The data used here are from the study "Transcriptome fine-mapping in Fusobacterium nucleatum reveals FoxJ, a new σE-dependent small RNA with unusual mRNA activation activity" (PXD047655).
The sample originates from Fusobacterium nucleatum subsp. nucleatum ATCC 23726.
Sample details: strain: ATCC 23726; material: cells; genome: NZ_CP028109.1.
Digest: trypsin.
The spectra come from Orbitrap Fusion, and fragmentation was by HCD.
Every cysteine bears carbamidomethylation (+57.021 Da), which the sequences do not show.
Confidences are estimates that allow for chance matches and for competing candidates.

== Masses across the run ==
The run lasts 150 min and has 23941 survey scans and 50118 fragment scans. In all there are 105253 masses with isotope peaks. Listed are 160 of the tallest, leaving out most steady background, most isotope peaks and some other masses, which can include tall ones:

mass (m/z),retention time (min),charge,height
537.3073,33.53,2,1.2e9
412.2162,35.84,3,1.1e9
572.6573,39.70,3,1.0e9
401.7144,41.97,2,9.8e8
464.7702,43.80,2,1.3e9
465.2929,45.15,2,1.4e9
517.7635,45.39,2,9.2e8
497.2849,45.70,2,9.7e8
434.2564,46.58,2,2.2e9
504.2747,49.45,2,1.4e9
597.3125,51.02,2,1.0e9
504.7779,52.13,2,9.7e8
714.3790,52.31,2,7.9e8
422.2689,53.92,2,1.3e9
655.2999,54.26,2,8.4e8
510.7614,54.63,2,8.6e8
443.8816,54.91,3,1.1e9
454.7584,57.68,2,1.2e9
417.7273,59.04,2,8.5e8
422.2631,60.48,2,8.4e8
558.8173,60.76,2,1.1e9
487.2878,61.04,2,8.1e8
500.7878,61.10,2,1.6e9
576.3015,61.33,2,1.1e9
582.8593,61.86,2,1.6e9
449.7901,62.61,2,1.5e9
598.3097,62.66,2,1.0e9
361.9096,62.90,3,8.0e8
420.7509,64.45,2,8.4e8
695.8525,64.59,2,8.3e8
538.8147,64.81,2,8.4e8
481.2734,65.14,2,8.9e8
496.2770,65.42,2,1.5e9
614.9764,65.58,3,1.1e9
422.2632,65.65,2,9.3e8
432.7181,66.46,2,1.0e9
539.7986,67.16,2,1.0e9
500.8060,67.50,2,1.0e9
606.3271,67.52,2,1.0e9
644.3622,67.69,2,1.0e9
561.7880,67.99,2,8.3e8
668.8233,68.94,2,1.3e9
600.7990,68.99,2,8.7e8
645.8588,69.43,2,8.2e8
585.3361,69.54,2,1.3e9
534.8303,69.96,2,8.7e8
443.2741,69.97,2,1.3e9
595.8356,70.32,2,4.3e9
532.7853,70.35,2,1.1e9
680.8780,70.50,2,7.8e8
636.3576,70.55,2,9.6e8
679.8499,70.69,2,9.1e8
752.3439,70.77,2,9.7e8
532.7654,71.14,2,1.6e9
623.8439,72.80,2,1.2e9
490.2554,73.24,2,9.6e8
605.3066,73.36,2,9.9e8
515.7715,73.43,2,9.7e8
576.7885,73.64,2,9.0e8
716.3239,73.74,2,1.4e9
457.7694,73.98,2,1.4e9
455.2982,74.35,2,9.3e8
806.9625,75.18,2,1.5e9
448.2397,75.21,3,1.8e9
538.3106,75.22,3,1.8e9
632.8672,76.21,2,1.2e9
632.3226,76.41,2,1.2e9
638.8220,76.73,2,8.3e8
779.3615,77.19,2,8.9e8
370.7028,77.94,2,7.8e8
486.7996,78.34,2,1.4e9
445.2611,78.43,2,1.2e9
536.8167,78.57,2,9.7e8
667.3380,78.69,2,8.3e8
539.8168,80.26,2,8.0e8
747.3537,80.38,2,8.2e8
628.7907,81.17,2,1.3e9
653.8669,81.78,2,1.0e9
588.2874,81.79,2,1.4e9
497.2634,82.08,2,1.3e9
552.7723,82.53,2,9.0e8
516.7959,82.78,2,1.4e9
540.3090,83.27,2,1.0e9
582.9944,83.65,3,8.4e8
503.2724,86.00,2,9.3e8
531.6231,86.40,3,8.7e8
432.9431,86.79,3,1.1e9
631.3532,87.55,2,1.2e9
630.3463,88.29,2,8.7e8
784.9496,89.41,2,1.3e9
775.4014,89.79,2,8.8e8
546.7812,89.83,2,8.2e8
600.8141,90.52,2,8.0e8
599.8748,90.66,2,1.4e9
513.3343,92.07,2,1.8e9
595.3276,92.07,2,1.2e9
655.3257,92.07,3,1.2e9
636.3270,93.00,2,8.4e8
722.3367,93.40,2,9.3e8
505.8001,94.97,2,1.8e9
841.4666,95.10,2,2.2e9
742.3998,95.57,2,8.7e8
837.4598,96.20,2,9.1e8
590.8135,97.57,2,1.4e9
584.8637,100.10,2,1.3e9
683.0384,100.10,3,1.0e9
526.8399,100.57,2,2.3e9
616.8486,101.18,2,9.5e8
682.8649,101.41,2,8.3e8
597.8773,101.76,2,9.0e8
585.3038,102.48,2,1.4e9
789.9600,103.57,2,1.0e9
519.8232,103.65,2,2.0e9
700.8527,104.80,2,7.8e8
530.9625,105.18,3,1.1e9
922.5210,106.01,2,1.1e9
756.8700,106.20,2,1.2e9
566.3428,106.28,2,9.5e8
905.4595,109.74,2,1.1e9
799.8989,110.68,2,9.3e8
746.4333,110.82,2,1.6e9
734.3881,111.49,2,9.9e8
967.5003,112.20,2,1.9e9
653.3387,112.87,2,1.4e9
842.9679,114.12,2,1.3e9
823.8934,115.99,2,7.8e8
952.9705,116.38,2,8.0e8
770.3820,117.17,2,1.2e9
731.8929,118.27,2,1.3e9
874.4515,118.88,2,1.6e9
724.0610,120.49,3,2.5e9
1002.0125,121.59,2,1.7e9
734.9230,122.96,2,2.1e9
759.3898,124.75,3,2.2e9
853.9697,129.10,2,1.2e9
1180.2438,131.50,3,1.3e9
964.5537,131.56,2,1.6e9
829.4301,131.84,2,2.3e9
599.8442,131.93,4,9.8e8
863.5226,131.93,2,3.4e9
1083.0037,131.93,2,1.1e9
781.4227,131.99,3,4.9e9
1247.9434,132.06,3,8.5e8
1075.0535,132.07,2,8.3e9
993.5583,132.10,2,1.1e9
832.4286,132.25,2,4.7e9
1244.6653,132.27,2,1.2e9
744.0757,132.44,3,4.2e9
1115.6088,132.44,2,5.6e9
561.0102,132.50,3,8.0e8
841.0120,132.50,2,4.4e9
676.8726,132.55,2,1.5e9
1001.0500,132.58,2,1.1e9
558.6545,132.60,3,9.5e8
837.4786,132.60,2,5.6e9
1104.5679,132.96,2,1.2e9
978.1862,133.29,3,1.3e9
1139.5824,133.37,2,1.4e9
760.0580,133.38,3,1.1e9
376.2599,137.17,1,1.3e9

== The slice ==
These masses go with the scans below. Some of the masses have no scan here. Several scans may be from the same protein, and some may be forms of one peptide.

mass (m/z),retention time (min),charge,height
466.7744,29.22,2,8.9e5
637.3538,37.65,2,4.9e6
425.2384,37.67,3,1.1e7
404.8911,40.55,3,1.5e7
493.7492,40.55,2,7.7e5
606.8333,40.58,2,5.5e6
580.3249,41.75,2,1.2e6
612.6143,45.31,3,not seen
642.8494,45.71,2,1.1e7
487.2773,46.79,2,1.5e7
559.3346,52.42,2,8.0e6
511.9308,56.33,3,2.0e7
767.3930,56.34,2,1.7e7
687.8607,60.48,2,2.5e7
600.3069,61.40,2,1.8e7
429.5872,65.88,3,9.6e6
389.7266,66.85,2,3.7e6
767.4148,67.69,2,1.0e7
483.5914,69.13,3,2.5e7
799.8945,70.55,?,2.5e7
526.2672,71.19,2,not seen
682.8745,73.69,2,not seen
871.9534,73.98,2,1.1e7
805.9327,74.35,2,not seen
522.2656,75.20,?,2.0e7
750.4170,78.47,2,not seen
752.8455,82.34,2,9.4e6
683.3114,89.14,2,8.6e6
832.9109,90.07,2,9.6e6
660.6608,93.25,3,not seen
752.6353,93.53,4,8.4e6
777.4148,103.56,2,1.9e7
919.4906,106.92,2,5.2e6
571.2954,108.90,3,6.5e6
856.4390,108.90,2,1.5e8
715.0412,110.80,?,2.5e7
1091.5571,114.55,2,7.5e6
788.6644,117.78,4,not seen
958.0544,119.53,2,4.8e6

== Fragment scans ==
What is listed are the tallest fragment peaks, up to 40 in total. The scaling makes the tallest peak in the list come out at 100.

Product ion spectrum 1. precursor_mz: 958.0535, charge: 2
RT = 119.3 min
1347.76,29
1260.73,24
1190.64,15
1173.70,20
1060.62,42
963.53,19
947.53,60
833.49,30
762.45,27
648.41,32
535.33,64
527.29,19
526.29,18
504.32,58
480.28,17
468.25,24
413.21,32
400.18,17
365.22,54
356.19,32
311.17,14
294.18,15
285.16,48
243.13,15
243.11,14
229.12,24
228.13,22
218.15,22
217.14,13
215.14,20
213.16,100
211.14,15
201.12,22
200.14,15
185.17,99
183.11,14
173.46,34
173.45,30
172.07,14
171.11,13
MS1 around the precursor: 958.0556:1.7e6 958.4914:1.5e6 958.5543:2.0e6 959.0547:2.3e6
Best hit: IVLGNASSLINANIGIFAK
Confidence: secure, 99%
Source protein: Autotransporter beta-domain protein (HMPREF0397_0488, D5RBA3)
Peak assignments:
int(LG)	171.11
int(GN)	172.07
a2	185.17
y2-H2O	200.14
y2-NH3	201.12
b2	213.16
y2	218.15
int(IN)	228.13
int(GNA)	243.11
int(LGN)	285.16
int(LGNA)	356.19
y3	365.22
b5-NH3	480.28
y5	535.33
y6	648.41
y7	762.45
y8	833.49
y9	947.53
y10	1060.62
y11	1173.70
y12	1260.73
y13	1347.76

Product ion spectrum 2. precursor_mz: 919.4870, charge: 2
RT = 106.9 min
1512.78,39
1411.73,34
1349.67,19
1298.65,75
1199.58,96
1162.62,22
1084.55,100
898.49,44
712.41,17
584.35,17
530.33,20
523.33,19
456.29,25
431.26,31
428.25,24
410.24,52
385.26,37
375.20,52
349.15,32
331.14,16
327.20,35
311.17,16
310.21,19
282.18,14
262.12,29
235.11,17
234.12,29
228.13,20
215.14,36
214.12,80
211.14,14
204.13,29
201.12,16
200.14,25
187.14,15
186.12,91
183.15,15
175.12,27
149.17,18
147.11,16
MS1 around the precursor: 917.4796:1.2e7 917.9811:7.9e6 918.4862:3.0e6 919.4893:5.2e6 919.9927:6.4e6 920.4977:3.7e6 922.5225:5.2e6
Best hit: FSNITLGNGSFGLVNIGK
Confidence: probable, 85%
Source protein: Autotransporter beta-domain protein (HMPREF0397_0488, D5RBA3)
Peak assignments:
y1	147.11
y2-H2O	186.12
y2	204.13
b2	235.11
b3-H2O	331.14
b3	349.15
y4	431.26
y5	530.33
y12	1162.62

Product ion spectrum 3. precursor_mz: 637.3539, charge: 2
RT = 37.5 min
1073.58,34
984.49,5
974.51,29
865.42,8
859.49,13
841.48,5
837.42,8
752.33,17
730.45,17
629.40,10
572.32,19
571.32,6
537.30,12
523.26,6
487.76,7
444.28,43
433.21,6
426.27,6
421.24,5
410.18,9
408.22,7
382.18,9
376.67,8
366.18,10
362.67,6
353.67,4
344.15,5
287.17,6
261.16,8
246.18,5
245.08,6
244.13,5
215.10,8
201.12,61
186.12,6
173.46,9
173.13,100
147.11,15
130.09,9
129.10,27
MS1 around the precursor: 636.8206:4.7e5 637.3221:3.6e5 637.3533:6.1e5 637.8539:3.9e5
Best hit: TVVDETGKPTVK
Confidence: secure, 99%
Source protein: Autotransporter beta-domain protein (HMPREF0397_0488, D5RBA3)
Peak assignments:
y1-H2O	129.10
y1-NH3	130.09
y1	147.11
a2	173.13
int(GK)	186.12
b2	201.12
int(VD)	215.10
int(DE)	245.08
y2	246.18
int(TGK)	287.17
int(VDE)	344.15
y8-H2O 2+	421.24
y4-H2O	426.27
y4	444.28
y9 2+	487.76
y10 2+	537.30
y6	629.40
y7	730.45
y8-H2O	841.48
y8	859.49
y9	974.51
y10	1073.58

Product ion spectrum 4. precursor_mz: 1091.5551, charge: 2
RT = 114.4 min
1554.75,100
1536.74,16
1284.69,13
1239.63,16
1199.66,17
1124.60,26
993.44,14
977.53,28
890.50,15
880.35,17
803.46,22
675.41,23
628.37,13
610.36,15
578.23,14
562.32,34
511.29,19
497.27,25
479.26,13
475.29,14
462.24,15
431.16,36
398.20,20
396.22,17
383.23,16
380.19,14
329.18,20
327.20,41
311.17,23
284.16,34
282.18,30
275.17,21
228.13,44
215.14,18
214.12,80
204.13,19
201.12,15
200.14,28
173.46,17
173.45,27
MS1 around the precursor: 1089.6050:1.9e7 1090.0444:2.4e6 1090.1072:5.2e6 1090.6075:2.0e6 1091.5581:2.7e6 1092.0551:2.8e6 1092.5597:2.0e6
Best hit: VNLTSLPSMDFSSGALSSLAGK
Confidence: secure, 99%
Source protein: Autotransporter beta-domain protein (HMPREF0397_0488, D5RBA3)
Peak assignments:
int(NL-CO)	200.14
int(SL)	201.12
y2	204.13
b2	214.12
int(LT)	215.14
int(NL)	228.13
y3	275.17
int(NLT-H2O)	311.17
b3	327.20
int(NLT)	329.18
int(PSMD)	431.16
y5	475.29
b5-H2O	497.27
y6	562.32
int(PSMDF)	578.23
b6-H2O	610.36
b6	628.37
y7	675.41
y9	803.46
y10	890.50
y11	977.53
y12	1124.60
y13	1239.63
y16-H2O	1536.74
y16	1554.75

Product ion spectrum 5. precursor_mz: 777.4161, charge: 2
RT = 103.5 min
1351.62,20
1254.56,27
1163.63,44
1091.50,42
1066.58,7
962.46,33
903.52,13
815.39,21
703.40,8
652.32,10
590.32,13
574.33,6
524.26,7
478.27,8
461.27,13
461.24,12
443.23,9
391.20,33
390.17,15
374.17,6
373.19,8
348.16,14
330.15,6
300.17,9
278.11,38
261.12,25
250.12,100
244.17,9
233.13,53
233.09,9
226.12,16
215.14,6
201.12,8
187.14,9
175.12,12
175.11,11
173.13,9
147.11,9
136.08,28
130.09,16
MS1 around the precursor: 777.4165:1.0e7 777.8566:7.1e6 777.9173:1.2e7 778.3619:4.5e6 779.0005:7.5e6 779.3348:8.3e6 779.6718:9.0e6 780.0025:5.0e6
Best hit: NYIPYSLIESNLK
Confidence: secure, 99%
Source protein: Autotransporter beta-domain protein (HMPREF0397_0488, D5RBA3)
Peak assignments:
y1-NH3	130.09
imm Y	136.08
y1	147.11
int(SL-CO)	173.13
int(SL)	201.12
int(PY-CO)	233.13
a2	250.12
int(PY)	261.12
b2	278.11
int(PYS-H2O)	330.15
int(PYS)	348.16
b3-H2O	373.19
b3-NH3	374.17
b3	391.20
int(IPYS)	461.24
y4	461.27
int(PYSLI)	574.33
y5	590.32
y6	703.40
y8	903.52
y9	1066.58
y10	1163.63
Likely also present: TTPYEFYQYWR, charge 2, m/z 777.36; its peaks: y1 175.12, y3 524.26, y4 652.32, y5 815.39, y6 962.46, y7 1091.50, y8 1254.56, y9 1351.62

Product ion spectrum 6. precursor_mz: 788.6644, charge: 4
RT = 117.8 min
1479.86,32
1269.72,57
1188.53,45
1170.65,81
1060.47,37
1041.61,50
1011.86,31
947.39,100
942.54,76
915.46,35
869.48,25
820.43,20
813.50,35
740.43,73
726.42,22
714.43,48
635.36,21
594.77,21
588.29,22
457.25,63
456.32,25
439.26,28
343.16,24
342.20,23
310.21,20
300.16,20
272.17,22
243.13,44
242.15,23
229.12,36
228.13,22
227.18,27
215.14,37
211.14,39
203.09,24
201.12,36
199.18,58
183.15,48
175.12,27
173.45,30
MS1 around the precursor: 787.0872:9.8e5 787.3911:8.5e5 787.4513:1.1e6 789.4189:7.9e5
Best hit: NSSHFGTTDLQLIEEPIVEVEVSAGVKPR
Confidence: probable, 90%
Source protein: Autotransporter beta-domain protein (HMPREF0397_0488, D5RBA3)
Peak assignments:
y1	175.12
int(PI-CO)	183.15
int(LI-CO)	199.18
int(DL-CO)	201.12
int(PI)	211.14
int(IE-CO)	215.14
int(LI)	227.18
int(AGV)	228.13
int(DL)	229.12
int(LQ)	242.15
int(IE)	243.13
y2	272.17
int(PIV)	310.21
int(IVE)	342.20
int(EPIV)	439.26
b11 2+	594.77
y12 2+	635.36
y7	714.43
y14 2+	740.43
y8	813.50
y16 2+	869.48
y9	942.54
b9	947.39
y10	1041.61
b10	1060.47
y11	1170.65
b11	1188.53
y12	1269.72
y14	1479.86

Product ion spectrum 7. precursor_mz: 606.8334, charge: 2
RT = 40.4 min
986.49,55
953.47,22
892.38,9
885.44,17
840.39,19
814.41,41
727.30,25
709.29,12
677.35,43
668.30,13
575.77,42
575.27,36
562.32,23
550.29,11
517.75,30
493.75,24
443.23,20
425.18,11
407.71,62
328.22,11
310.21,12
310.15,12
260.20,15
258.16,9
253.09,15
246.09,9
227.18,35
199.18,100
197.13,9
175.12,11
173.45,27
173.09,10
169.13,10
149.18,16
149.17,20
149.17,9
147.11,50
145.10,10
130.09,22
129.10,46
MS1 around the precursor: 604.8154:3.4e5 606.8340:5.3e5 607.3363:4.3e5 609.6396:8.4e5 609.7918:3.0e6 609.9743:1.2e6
Best hit: LITAHDSTNIK
Confidence: secure, 99%
Source protein: Autotransporter beta-domain protein (HMPREF0397_0488, D5RBA3)
Peak assignments:
y1-H2O	129.10
y1-NH3	130.09
int(TA-CO)	145.10
y1	147.11
int(TA)	173.09
a2	199.18
b2	227.18
int(HD)	253.09
y2	260.20
int(TAH)	310.15
b3-H2O	310.21
b3	328.22
y7 2+	407.71
int(TAHD)	425.18
y8 2+	443.23
y9 2+	493.75
y10 2+	550.29
y5	562.32
y6	677.35
y7	814.41
y8	885.44
b9	953.47
y9	986.49

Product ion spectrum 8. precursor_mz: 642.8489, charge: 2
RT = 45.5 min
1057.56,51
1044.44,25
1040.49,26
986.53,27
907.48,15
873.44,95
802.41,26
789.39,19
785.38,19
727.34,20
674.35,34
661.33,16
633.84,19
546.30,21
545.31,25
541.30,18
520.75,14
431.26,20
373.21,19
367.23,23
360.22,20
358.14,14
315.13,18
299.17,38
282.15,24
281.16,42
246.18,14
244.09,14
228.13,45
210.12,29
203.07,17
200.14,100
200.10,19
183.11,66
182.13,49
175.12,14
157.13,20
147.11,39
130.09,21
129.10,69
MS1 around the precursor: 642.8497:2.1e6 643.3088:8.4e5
Best hit: QVAIAQENANVK
Confidence: secure, 99%
Source protein: Autotransporter beta-domain protein (HMPREF0397_0488, D5RBA3)
Peak assignments:
y1-H2O	129.10
y1-NH3	130.09
y1	147.11
int(AQ)	200.10
a2	200.14
b2-H2O	210.12
b2	228.13
int(EN)	244.09
y2	246.18
b3-H2O	281.16
b3-NH3	282.15
b3	299.17
int(ENA)	315.13
y3	360.22
y4	431.26
y5	545.31
precursor-H2O 2+	633.84
y6	674.35
y7-NH3	785.38
y7	802.41
y8	873.44
y9	986.53
y10	1057.56

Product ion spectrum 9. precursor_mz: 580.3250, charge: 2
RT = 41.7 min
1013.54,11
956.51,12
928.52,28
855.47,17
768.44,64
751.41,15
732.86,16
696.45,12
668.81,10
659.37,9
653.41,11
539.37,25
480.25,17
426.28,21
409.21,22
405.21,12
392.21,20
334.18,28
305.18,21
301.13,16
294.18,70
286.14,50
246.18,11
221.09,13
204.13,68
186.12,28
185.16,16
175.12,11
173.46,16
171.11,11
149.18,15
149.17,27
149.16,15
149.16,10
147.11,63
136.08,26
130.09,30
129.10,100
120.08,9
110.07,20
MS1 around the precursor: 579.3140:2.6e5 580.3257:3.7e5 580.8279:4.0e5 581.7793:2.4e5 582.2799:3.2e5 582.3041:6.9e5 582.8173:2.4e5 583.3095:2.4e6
Best hit: RGVLLNDSTGK
Confidence: secure, 99%
Source protein: Autotransporter beta-domain protein (HMPREF0397_0488, D5RBA3)
Peak assignments:
y1-H2O	129.10
y1-NH3	130.09
y1	147.11
y2-H2O	186.12
y2	204.13
y3	305.18
y4	392.21
b4	426.28
b5	539.37
b6	653.41
b7-NH3	751.41
b7	768.44
b8	855.47
a9	928.52
b9	956.51
b10	1013.54

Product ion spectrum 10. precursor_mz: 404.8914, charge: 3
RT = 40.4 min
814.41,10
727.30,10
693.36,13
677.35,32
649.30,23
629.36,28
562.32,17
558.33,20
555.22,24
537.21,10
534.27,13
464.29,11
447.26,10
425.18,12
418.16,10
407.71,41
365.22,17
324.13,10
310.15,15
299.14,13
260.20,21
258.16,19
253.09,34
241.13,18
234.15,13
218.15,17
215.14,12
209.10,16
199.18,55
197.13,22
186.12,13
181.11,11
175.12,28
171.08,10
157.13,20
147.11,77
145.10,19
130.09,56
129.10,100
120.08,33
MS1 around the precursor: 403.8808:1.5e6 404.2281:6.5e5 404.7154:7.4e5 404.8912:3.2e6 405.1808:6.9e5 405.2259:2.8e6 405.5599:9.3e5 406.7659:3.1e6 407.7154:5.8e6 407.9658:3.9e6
Same neutral mass as scan 7, in a different charge state and at about the same time. Shared peaks include that scan's y1, y2, y5, y6, y7 and y7 2+.
Best hit: LITAHDSTNIK
Confidence: secure, 98%
Source protein: Autotransporter beta-domain protein (HMPREF0397_0488, D5RBA3)
Peak assignments:
y1-H2O	129.10
y1-NH3	130.09
y1	147.11
a2	199.18
y2	260.20
int(TAH)	310.15
int(AHD)	324.13
y7 2+	407.71
int(DSTN)	418.16
int(TAHD)	425.18
y5	562.32
y6	677.35
y7	814.41

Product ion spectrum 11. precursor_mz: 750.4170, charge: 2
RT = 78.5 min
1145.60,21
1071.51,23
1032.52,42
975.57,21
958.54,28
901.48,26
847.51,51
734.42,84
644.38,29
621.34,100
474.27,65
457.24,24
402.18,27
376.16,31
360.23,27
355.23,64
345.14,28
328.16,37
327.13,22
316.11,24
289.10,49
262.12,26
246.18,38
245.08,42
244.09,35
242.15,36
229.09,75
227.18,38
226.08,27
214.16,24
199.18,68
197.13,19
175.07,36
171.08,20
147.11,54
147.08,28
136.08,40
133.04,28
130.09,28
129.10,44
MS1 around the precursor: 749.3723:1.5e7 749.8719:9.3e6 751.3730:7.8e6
Best hit: LIQLMEQGNQVVK
Confidence: secure, 99%
Source protein: Autotransporter beta-domain protein (HMPREF0397_0488, D5RBA3)
Peak assignments:
y1-H2O	129.10
y1-NH3	130.09
y1	147.11
a2	199.18
b2	227.18
y2	246.18
b3	355.23
y6	644.38
y8	901.48
y9	1032.52
y10	1145.60

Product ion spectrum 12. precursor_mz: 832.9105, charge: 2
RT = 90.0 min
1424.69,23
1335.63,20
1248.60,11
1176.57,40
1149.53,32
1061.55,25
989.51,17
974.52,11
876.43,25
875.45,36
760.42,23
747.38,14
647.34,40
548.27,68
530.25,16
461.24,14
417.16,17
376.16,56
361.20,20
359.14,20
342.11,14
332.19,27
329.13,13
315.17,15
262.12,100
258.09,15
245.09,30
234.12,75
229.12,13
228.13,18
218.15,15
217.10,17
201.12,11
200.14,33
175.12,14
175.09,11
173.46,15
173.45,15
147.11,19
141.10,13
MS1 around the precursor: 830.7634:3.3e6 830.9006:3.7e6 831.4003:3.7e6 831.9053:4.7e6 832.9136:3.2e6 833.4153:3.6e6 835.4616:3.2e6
Best hit: NFNIDSVDIVSENAK
Confidence: secure, 99%
Source protein: Autotransporter beta-domain protein (HMPREF0397_0488, D5RBA3)
Peak assignments:
y1	147.11
y2-H2O	200.14
y2-NH3	201.12
y2	218.15
int(NI)	228.13
int(ID)	229.12
a2	234.12
b2-NH3	245.09
b2	262.12
y3-NH3	315.17
y3	332.19
b3-NH3	359.14
b3	376.16
int(DSVD)	417.16
y4	461.24
y5	548.27
y6	647.34
y7	760.42
y8	875.45
y9	974.52
y10	1061.55
y11	1176.57

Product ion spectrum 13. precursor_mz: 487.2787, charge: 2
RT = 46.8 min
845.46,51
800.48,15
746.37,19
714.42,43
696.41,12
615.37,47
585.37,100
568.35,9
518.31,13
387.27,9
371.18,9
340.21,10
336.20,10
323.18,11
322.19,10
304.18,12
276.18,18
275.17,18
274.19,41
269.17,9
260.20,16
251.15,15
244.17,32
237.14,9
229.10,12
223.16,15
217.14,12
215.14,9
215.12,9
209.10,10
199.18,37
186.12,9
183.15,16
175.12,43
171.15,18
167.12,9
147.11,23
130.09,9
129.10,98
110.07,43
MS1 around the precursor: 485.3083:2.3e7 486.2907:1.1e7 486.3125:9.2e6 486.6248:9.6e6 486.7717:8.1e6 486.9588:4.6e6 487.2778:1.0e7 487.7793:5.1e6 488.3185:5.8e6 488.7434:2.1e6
Best hit: KMEPLTVR
Confidence: secure, 99%
Source protein: Autotransporter beta-domain protein (HMPREF0397_0488, D5RBA3)
Peak assignments:
y1	175.12
y2	274.19
b3-H2O	371.18
y5-NH3	568.35
y5	585.37
y6-H2O	696.41
y6	714.42
y7	845.46
Likely also present: VVHLAHGKPMIVR, charge 3, m/z 486.29; its peaks: b3 336.20, y3 387.27, y4 518.31, y5 615.37, y7 800.48

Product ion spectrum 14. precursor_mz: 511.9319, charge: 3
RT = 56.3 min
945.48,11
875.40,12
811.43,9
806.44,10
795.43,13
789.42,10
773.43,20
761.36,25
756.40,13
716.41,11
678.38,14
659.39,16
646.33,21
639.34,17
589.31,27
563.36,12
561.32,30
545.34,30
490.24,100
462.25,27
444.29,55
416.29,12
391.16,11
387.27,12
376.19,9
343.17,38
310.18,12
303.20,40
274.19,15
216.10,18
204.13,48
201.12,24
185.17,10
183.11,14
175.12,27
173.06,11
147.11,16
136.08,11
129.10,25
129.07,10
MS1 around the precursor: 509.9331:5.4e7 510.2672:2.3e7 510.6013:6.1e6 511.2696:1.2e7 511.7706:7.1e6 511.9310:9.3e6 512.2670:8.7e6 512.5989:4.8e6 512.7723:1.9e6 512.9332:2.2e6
Best hit: RGEFVGDGGNTGLVR
Confidence: secure, 99%
Source protein: Autotransporter beta-domain protein (HMPREF0397_0488, D5RBA3)
Peak assignments:
int(GD)	173.06
y1	175.12
y2	274.19
b3	343.17
int(EFV)	376.19
y3	387.27
y4	444.29
a4	462.25
b4	490.24
y5	545.34
a5	561.32
b5	589.31
b6	646.33
y6	659.39
y7	716.41
y8-NH3	756.40
b7	761.36
y8	773.43
b9	875.40
y10	945.48
Likely also present: TNQDFIVGK, charge 2, m/z 511.27; its peaks: y1 147.11, y2 204.13, b2 216.10, y3 303.20, y4 416.29, y5 563.36, y6 678.38, y7 806.44

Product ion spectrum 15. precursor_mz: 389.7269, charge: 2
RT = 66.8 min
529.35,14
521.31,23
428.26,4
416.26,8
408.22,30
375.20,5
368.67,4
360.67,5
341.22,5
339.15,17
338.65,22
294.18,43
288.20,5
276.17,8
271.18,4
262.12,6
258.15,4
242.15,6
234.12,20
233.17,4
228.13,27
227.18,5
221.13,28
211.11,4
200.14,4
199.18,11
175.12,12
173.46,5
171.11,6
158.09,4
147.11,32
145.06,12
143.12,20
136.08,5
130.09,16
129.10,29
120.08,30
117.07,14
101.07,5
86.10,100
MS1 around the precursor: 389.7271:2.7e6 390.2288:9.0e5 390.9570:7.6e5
Best hit: SGIINFK
Confidence: secure, 99%
Source protein: Autotransporter beta-domain protein (HMPREF0397_0488, D5RBA3)
Peak assignments:
imm L/I	86.10
a2	117.07
imm F	120.08
y1-H2O	129.10
y1-NH3	130.09
int(GI-CO)	143.12
b2	145.06
y1	147.11
int(GI)	171.11
int(II-CO)	199.18
int(IN-CO)	200.14
int(II)	227.18
int(IN)	228.13
int(NF-CO)	234.12
b3	258.15
int(NF)	262.12
y2-H2O	276.17
y2	294.18
int(IIN)	341.22
int(INF)	375.20
y3	408.22
y4	521.31

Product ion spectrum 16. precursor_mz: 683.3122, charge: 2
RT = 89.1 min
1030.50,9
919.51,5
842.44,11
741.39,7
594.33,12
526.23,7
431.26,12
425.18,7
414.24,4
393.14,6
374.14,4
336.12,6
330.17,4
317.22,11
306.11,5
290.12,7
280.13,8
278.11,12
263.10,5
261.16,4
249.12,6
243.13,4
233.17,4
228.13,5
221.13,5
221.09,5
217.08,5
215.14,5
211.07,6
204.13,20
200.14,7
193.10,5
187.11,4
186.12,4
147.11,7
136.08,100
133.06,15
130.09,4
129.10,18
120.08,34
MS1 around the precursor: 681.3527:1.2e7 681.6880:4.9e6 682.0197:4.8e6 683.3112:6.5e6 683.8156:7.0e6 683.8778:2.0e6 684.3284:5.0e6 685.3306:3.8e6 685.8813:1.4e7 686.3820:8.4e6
Best hit: DGYGMTFYNIGK
Confidence: secure, 99%
Source protein: Autotransporter beta-domain protein (HMPREF0397_0488, D5RBA3)
Peak assignments:
imm F	120.08
y1-H2O	129.10
y1-NH3	130.09
imm Y	136.08
y1	147.11
y2-H2O	186.12
y2-NH3	187.11
int(GY-CO)	193.10
int(NI-CO)	200.14
y2	204.13
int(GY)	221.09
int(TF-CO)	221.13
int(NI)	228.13
int(TF)	249.12
int(YN)	278.11
int(GMT)	290.12
y3	317.22
b3	336.12
b4	393.14
y4-NH3	414.24
int(FYN)	425.18
y4	431.26
int(TFYN)	526.23
y5	594.33
y6	741.39
y7	842.44
y9	1030.50

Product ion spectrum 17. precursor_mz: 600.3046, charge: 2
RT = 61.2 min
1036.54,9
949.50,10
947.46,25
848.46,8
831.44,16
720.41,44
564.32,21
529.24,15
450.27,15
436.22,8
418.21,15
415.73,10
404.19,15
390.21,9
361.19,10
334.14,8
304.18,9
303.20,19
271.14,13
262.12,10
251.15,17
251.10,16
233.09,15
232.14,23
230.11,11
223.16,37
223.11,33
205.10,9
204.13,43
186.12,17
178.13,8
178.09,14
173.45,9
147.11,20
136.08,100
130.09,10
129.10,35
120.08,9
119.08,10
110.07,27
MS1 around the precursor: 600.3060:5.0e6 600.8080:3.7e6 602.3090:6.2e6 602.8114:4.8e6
Best hit: YSTQGVNFVGK
Confidence: secure, 99%
Source protein: Autotransporter beta-domain protein (HMPREF0397_0488, D5RBA3)
Peak assignments:
imm F	120.08
y1-H2O	129.10
y1-NH3	130.09
imm Y	136.08
y1	147.11
y2-H2O	186.12
y2	204.13
a2	223.11
int(TQ)	230.11
b2-H2O	233.09
b2	251.10
int(NF)	262.12
int(GVN)	271.14
y3	303.20
b3-H2O	334.14
int(VNF)	361.19
int(GVNF)	418.21
y4	450.27
y5	564.32
y7	720.41
y8-NH3	831.44
y8	848.46
y10	1036.54

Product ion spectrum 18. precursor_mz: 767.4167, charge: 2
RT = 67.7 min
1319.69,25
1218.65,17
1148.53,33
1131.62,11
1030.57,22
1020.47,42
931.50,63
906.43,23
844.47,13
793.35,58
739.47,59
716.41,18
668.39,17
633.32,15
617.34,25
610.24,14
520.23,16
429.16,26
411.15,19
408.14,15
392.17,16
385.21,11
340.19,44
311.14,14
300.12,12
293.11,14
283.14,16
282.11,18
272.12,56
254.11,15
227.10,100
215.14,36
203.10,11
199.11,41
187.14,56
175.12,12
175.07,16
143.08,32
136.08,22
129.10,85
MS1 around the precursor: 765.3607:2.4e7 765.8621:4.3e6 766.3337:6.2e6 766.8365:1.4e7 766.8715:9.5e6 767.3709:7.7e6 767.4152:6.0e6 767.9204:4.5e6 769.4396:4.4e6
Best hit: TITSTVSQVTLNNR
Confidence: secure, 99%
Source protein: Autotransporter beta-domain protein (HMPREF0397_0488, D5RBA3)
Peak assignments:
y1	175.12
a2	187.14
b2	215.14
b4-H2O	385.21
y5	617.34
y6	716.41
y7	844.47
y8	931.50
y9	1030.57
y11	1218.65
y12	1319.69
Likely also present: AAEIQNICLQCGR, charge 2, m/z 766.87; its peaks: b2 143.08, b3 272.12, y3 392.17, y4 520.23, y5 633.32, y6 793.35, y7 906.43, y8 1020.47, y9 1148.53

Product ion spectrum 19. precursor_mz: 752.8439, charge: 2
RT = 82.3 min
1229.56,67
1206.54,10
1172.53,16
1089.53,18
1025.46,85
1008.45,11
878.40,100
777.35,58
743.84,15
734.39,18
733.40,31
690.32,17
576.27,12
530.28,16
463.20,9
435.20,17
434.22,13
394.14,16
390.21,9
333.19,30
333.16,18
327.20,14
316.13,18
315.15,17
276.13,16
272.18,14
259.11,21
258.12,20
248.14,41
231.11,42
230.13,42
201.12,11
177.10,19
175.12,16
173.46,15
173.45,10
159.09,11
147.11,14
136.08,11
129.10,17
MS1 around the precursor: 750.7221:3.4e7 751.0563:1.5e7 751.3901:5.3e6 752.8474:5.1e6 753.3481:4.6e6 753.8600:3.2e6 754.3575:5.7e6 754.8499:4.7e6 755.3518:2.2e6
Best hit: QFGFFTSNNEGTR
Confidence: secure, 99%
Source protein: Autotransporter beta-domain protein (HMPREF0397_0488, D5RBA3)
Peak assignments:
y1	175.12
a2	248.14
b2-H2O	258.12
b2-NH3	259.11
b2	276.13
b3-H2O	315.15
b3-NH3	316.13
b3	333.16
y3	333.19
b4-NH3	463.20
y5	576.27
y6	690.32
precursor-H2O 2+	743.84
y7	777.35
y8	878.40
y9-NH3	1008.45
y9	1025.46
y10	1172.53
y11	1229.56

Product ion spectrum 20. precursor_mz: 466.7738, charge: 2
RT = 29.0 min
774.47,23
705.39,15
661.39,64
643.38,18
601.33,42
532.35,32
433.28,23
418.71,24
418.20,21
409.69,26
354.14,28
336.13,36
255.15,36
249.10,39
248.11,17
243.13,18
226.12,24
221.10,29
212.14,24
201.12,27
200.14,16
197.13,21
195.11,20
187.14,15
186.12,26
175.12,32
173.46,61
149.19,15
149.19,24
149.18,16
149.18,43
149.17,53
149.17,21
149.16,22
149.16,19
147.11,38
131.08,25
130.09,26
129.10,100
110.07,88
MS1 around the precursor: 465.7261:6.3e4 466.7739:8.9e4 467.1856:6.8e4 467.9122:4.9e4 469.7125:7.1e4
Best hit: GTIEVTGKK
Confidence: secure, 99%
Source protein: Autotransporter beta-domain protein (HMPREF0397_0488, D5RBA3)
Peak assignments:
y1-H2O	129.10
y1-NH3	130.09
a2	131.08
y1	147.11
y4	433.28
y5	532.35
y6-H2O	643.38
y6	661.39
y7	774.47

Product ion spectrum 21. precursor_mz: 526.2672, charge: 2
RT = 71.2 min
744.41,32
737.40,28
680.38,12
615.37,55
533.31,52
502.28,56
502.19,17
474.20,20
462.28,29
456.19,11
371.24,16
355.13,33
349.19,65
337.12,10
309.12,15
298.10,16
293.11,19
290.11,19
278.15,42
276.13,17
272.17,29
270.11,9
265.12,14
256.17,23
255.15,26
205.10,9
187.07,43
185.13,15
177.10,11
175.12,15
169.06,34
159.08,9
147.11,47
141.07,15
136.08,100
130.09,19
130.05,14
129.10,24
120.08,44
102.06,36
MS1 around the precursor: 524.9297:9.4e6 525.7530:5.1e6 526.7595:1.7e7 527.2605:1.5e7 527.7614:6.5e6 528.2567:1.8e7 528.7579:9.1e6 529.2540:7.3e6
Best hit: GSYEIMVPR
Confidence: secure, 99%
Source protein: Autotransporter beta-domain protein (HMPREF0397_0488, D5RBA3)
Peak assignments:
imm E	102.06
imm Y	136.08
y1	175.12
y2-NH3	255.15
y2	272.17
b3-H2O	290.11
y3	371.24
y4	502.28
y5	615.37
y6	744.41
Likely also present: EGEGFAIAMK, charge 2, m/z 526.76; its peaks: y1 147.11, b2 187.07, y2 278.15, y3 349.19, y4 462.28, y5 533.31, y6 680.38, y7 737.40

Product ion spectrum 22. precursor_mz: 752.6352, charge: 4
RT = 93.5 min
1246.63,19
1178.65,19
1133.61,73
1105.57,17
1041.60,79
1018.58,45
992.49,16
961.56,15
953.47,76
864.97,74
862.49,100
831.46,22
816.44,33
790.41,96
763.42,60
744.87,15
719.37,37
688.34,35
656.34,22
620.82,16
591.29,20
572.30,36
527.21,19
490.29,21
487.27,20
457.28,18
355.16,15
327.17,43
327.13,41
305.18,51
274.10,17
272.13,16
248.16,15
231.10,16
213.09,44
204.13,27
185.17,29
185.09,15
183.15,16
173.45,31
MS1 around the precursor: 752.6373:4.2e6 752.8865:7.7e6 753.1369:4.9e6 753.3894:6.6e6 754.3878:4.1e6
Best hit: KGSAIDFAYPDNPPENLHPIVENAITGK
Confidence: probable, 90%
Source protein: Autotransporter beta-domain protein (HMPREF0397_0488, D5RBA3)
Peak assignments:
int(PD-CO)	185.09
y2	204.13
int(PD)	213.09
y3	305.18
int(PDN)	327.13
b4-NH3	327.17
b5	457.28
b6	572.30
int(PENLH)	591.29
int(PPENLH)	688.34
b7	719.37
b8	790.41
y15 2+	816.44
y8	831.46
y16 2+	864.97
b9	953.47
y10	1041.60
y11	1178.65
Likely also present: ESGVDGVVSSVLETK, charge 2, m/z 753.39; its peaks: y2 248.16, b3 274.10, y4 490.29, y7 763.42, y8 862.49, y9 961.56, y10 1018.58, y11 1133.61

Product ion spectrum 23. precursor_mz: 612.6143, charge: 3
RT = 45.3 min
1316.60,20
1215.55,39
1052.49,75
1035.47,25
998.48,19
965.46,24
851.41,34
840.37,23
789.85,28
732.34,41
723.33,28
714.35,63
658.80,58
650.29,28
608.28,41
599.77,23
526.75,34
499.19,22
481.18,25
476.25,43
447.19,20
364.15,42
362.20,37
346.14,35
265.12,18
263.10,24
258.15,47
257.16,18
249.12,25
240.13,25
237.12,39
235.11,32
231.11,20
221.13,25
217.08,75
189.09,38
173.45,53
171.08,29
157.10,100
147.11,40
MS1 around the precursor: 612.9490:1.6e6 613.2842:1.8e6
Best hit: GVTDFTYSNHTHNSQK
Confidence: secure, 99%
Source protein: Autotransporter beta-domain protein (HMPREF0397_0488, D5RBA3)
Peak assignments:
y1	147.11
b2	157.10
int(TD-CO)	189.09
int(TD)	217.08
int(FT-CO)	221.13
int(FT-H2O)	231.11
int(DF-CO)	235.11
int(TY-CO)	237.12
b3-H2O	240.13
int(FT)	249.12
y2-H2O	257.16
b3	258.15
int(DF)	263.10
int(TY)	265.12
int(TDF-H2O)	346.14
y3	362.20
int(TDF)	364.15
y4	476.25
y9 2+	526.75
y10-NH3 2+	599.77
y10 2+	608.28
y11-NH3 2+	650.29
y11 2+	658.80
y6	714.35
y12-H2O 2+	723.33
y12 2+	732.34
y13 2+	789.85
y14 2+	840.37
y7	851.41
y8	965.46
y9-NH3	1035.47
y9	1052.49
y10	1215.55
y11	1316.60

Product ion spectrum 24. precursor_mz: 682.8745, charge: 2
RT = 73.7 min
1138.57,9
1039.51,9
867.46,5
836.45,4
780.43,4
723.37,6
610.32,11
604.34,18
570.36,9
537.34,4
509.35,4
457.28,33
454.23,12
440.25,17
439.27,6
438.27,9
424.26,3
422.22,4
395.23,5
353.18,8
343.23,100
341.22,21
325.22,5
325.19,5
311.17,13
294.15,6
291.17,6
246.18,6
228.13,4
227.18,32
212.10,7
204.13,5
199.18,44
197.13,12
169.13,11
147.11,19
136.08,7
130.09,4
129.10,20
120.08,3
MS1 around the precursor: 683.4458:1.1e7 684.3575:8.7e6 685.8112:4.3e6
Best hit: IIVGDSGIGVYSGK
Confidence: secure, 99%
Source protein: Autotransporter beta-domain protein (HMPREF0397_0488, D5RBA3)
Peak assignments:
y1-H2O	129.10
y1-NH3	130.09
imm Y	136.08
y1	147.11
a2	199.18
y2	204.13
b2	227.18
int(GIG)	228.13
y3	291.17
y4	454.23
y6	610.32
y8	780.43
y9	867.46
y11	1039.51
y12	1138.57

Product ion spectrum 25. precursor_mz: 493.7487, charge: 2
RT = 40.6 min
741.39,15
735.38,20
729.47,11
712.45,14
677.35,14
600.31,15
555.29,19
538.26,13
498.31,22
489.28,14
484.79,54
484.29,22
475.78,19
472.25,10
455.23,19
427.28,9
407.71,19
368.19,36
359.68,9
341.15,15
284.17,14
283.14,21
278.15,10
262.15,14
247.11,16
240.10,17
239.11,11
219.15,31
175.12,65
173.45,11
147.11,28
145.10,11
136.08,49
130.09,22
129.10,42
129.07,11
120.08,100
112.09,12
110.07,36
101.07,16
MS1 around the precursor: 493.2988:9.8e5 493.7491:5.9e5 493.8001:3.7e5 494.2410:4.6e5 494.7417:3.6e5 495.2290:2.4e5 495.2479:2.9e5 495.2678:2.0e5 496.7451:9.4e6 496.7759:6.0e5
Compared with scan 7, this peptide measures about 226.17 Da lighter. Recurring here: that scan's y1, y6 and y7 2+.
Best hit: TAHDSTNIK
Confidence: favoured, 80%
Source protein: Autotransporter beta-domain protein (HMPREF0397_0488, D5RBA3), if the peptide is right
Peak assignments:
imm H	110.07
y1-H2O	129.10
y1-NH3	130.09
a2	145.10
y1	147.11
y7 2+	407.71
y6	677.35

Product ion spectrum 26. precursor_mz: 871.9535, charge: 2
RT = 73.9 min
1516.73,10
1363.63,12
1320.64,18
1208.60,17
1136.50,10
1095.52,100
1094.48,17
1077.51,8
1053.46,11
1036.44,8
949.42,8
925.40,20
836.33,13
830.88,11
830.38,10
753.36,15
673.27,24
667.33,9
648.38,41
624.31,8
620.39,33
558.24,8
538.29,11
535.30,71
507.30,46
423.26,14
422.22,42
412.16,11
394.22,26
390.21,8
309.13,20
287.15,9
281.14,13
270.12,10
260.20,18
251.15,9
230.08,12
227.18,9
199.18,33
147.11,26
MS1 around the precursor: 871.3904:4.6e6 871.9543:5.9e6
Best hit: IIGGGHLPTTEEDYLK
Confidence: secure, 99%
Source protein: Autotransporter beta-domain protein (HMPREF0397_0488, D5RBA3)
Peak assignments:
y1	147.11
a2	199.18
b2	227.18
int(HL)	251.15
y2	260.20
int(GGGH)	309.13
y3	423.26
a6	507.30
b6	535.30
y4	538.29
int(PTTEE)	558.24
a7	620.39
b7	648.38
y5	667.33
int(PTTEED)	673.27
y9-H2O	1077.51
y9	1095.52
y10	1208.60
b13	1320.64
y14	1516.73

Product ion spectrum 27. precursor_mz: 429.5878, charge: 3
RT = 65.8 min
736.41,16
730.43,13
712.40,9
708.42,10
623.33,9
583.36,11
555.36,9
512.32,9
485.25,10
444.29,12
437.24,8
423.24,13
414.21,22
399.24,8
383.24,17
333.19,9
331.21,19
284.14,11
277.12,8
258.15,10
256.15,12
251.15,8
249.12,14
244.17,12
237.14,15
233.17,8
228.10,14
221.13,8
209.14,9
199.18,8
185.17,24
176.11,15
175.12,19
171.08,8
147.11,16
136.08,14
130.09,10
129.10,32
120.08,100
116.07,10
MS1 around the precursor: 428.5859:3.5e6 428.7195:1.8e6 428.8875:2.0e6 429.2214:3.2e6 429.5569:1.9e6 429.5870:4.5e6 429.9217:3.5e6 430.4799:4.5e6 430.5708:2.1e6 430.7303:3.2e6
Best hit: IVSTGVAYIHVK
Confidence: favoured, 75%
Source protein: Autotransporter beta-domain protein (HMPREF0397_0488, D5RBA3), if the peptide is right
Peak assignments:
y1-H2O	129.10
y1-NH3	130.09
imm Y	136.08
y1	147.11
a2	185.17
y3	383.24
y6	730.43

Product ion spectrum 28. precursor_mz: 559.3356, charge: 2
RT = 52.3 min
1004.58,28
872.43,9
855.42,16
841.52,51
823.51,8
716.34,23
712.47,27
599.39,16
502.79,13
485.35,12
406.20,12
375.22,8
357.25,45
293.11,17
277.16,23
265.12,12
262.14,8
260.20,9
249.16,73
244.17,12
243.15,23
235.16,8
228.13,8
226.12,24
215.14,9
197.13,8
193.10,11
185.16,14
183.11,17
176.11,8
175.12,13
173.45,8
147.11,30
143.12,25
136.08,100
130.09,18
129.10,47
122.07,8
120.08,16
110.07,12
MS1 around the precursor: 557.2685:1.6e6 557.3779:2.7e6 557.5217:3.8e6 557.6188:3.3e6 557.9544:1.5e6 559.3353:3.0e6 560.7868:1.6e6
Best hit: IYEINKPIK
Confidence: secure, 99%
Source protein: Autotransporter beta-domain protein (HMPREF0397_0488, D5RBA3)
Peak assignments:
y1-H2O	129.10
y1-NH3	130.09
imm Y	136.08
y1	147.11
int(IN)	228.13
int(NK)	243.15
a2	249.16
y2	260.20
int(YE-CO)	265.12
b2	277.16
int(YE)	293.11
y3	357.25
b3	406.20
y4	485.35
y8 2+	502.79
y5	599.39
y6	712.47
y7-H2O	823.51
y7	841.52
y8	1004.58

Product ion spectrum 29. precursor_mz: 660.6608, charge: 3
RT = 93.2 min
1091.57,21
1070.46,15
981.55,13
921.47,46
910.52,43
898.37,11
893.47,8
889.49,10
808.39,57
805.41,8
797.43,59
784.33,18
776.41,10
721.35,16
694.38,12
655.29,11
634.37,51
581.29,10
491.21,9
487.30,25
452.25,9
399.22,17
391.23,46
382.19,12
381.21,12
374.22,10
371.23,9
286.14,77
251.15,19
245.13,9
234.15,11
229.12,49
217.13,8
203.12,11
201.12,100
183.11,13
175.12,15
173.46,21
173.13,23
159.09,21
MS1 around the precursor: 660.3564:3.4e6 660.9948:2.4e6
Best hit: IHMSGEENTALYFIQAR
Confidence: secure, 99%
Source protein: Autotransporter beta-domain protein (HMPREF0397_0488, D5RBA3)
Peak assignments:
y1	175.12
b2	251.15
y3	374.22
b3	382.19
y4	487.30
b9-H2O 2+	491.21
y5	634.37
b6	655.29
b7	784.33
y6	797.43
b8	898.37
y7	910.52
y8	981.55
b10	1070.46
Likely also present: DLGLLSSNEPFK, charge 2, m/z 660.35; its peaks: b2 229.12, b3 286.14, y3 391.23, b4 399.22, y6 721.35, y7 808.39, y8 921.47, y10 1091.57

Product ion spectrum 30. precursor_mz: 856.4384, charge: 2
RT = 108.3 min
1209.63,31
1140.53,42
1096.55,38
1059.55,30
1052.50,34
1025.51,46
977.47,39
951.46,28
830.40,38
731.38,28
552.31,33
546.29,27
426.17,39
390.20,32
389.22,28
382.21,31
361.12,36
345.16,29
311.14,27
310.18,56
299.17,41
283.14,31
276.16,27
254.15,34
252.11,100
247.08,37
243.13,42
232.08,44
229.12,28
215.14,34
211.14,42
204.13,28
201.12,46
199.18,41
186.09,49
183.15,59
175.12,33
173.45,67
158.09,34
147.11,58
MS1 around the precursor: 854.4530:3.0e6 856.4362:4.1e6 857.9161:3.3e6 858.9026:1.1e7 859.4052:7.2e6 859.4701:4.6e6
Best hit: NALTFLTGYANGVADGK
Confidence: secure, 99%
Source protein: Autotransporter beta-domain protein (HMPREF0397_0488, D5RBA3)
Peak assignments:
y1	147.11
a2	158.09
b2	186.09
y2	204.13
b3	299.17
b4-H2O	382.21
y4	390.20
y6	546.29
y8	731.38
y10	951.46
y11	1052.50

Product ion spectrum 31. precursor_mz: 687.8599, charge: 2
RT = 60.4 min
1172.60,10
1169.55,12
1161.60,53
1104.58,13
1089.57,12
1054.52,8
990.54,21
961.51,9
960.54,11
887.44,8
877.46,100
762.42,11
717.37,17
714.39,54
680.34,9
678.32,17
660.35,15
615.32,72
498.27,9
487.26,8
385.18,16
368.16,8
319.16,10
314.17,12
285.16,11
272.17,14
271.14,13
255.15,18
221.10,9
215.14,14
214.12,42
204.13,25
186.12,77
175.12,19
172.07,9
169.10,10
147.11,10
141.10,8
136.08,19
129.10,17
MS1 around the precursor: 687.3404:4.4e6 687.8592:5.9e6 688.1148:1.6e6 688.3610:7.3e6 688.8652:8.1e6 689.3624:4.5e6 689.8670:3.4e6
Best hit: NVGNIYVGASQPR
Confidence: secure, 99%
Source protein: Autotransporter beta-domain protein (HMPREF0397_0488, D5RBA3)
Peak assignments:
imm Y	136.08
int(GN)	172.07
y1	175.12
a2	186.12
b2	214.12
y2-NH3	255.15
b3	271.14
y2	272.17
int(GNI)	285.16
b4-NH3	368.16
b4	385.18
y4	487.26
b5	498.27
y6	615.32
y7	714.39
y8	877.46
y9	990.54
y10	1104.58
y11	1161.60

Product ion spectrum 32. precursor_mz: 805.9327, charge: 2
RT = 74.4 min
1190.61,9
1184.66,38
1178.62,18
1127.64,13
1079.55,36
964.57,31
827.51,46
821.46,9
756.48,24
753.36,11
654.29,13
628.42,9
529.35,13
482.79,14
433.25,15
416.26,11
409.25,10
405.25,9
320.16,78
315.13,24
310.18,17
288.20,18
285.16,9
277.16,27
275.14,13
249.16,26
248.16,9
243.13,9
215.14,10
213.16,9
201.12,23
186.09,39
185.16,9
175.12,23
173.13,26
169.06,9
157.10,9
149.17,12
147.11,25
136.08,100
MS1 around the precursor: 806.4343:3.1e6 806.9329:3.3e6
Best hit: GVYLVGNSAQNVVYK
Confidence: secure, 99%
Source protein: Autotransporter beta-domain protein (HMPREF0397_0488, D5RBA3)
Peak assignments:
imm Y	136.08
y1	147.11
b2	157.10
y2	310.18
b3	320.16
a4	405.25
y3	409.25
b4	433.25
y7	821.46
y10	1079.55
y11	1178.62
Likely also present: ANELGYHAQVILAGR, charge 2, m/z 806.44; its peaks: y1 175.12, b2 186.09, b3 315.13, y4 416.26, y5 529.35, y6 628.42, y7 756.48, y8 827.51, y9 964.57, y10 1127.64, y11 1184.66

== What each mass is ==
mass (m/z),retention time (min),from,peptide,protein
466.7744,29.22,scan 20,GTIEVTGKK,Autotransporter beta-domain protein (D5RBA3)
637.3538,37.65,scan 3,TVVDETGKPTVK,Autotransporter beta-domain protein (D5RBA3)
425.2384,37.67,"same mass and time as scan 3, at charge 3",TVVDETGKPTVK,Autotransporter beta-domain protein (D5RBA3)
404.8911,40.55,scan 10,LITAHDSTNIK,Autotransporter beta-domain protein (D5RBA3)
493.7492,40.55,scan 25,TAHDSTNIK (uncertain),"Autotransporter beta-domain protein (D5RBA3), if the peptide is right"
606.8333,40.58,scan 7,LITAHDSTNIK,Autotransporter beta-domain protein (D5RBA3)
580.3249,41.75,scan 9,RGVLLNDSTGK,Autotransporter beta-domain protein (D5RBA3)
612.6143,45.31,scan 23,GVTDFTYSNHTHNSQK,Autotransporter beta-domain protein (D5RBA3)
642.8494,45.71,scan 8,QVAIAQENANVK,Autotransporter beta-domain protein (D5RBA3)
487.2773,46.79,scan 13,KMEPLTVR,Autotransporter beta-domain protein (D5RBA3)
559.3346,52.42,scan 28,IYEINKPIK,Autotransporter beta-domain protein (D5RBA3)
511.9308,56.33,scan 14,RGEFVGDGGNTGLVR,Autotransporter beta-domain protein (D5RBA3)
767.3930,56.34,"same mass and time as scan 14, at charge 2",RGEFVGDGGNTGLVR,Autotransporter beta-domain protein (D5RBA3)
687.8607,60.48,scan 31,NVGNIYVGASQPR,Autotransporter beta-domain protein (D5RBA3)
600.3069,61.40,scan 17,YSTQGVNFVGK,Autotransporter beta-domain protein (D5RBA3)
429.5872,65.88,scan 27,IVSTGVAYIHVK (uncertain),"Autotransporter beta-domain protein (D5RBA3), if the peptide is right"
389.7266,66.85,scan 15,SGIINFK,Autotransporter beta-domain protein (D5RBA3)
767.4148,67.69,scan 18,TITSTVSQVTLNNR,Autotransporter beta-domain protein (D5RBA3)
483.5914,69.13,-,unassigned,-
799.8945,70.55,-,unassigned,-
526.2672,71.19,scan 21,GSYEIMVPR,Autotransporter beta-domain protein (D5RBA3)
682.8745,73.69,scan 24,IIVGDSGIGVYSGK,Autotransporter beta-domain protein (D5RBA3)
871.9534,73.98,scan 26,IIGGGHLPTTEEDYLK,Autotransporter beta-domain protein (D5RBA3)
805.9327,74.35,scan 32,GVYLVGNSAQNVVYK,Autotransporter beta-domain protein (D5RBA3)
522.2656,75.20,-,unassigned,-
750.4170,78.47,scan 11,LIQLMEQGNQVVK,Autotransporter beta-domain protein (D5RBA3)
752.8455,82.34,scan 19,QFGFFTSNNEGTR,Autotransporter beta-domain protein (D5RBA3)
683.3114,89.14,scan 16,DGYGMTFYNIGK,Autotransporter beta-domain protein (D5RBA3)
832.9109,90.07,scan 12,NFNIDSVDIVSENAK,Autotransporter beta-domain protein (D5RBA3)
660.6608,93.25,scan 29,IHMSGEENTALYFIQAR,Autotransporter beta-domain protein (D5RBA3)
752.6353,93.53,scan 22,KGSAIDFAYPDNPPENLHPIVENAITGK,Autotransporter beta-domain protein (D5RBA3)
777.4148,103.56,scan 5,NYIPYSLIESNLK,Autotransporter beta-domain protein (D5RBA3)
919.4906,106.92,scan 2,FSNITLGNGSFGLVNIGK,Autotransporter beta-domain protein (D5RBA3)
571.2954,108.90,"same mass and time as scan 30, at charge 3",NALTFLTGYANGVADGK,Autotransporter beta-domain protein (D5RBA3)
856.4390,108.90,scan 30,NALTFLTGYANGVADGK,Autotransporter beta-domain protein (D5RBA3)
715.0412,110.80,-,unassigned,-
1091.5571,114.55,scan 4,VNLTSLPSMDFSSGALSSLAGK,Autotransporter beta-domain protein (D5RBA3)
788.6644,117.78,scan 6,NSSHFGTTDLQLIEEPIVEVEVSAGVKPR,Autotransporter beta-domain protein (D5RBA3)
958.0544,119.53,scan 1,IVLGNASSLINANIGIFAK,Autotransporter beta-domain protein (D5RBA3)

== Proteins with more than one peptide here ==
- Scans 1, 2, 3, 4, 5, 6, 7, 8, 9, 10, 11, 12, 13, 14, 15, 16, 17, 18, 19, 20, 21, 22, 23, 24, 26, 28, 29, 30, 31 and 32: 29 peptides of Autotransporter beta-domain protein (HMPREF0397_0488, D5RBA3). These scans cover residues 96-108, 180-208, 212-219, 321-331, 334-349, 442-493, 496-510, 536-557, 562-573, 585-593, 610-626, 636-650, 686-696, 873-879, 889-905, 969-990, 998-1010, 1047-1058, 1085-1095, 1223-1241, 1275-1288, 1306-1338, 1341-1354, 1417-1429 and 1585-1596 of its 2122 residues. Scans 25 and 27 may belong here too.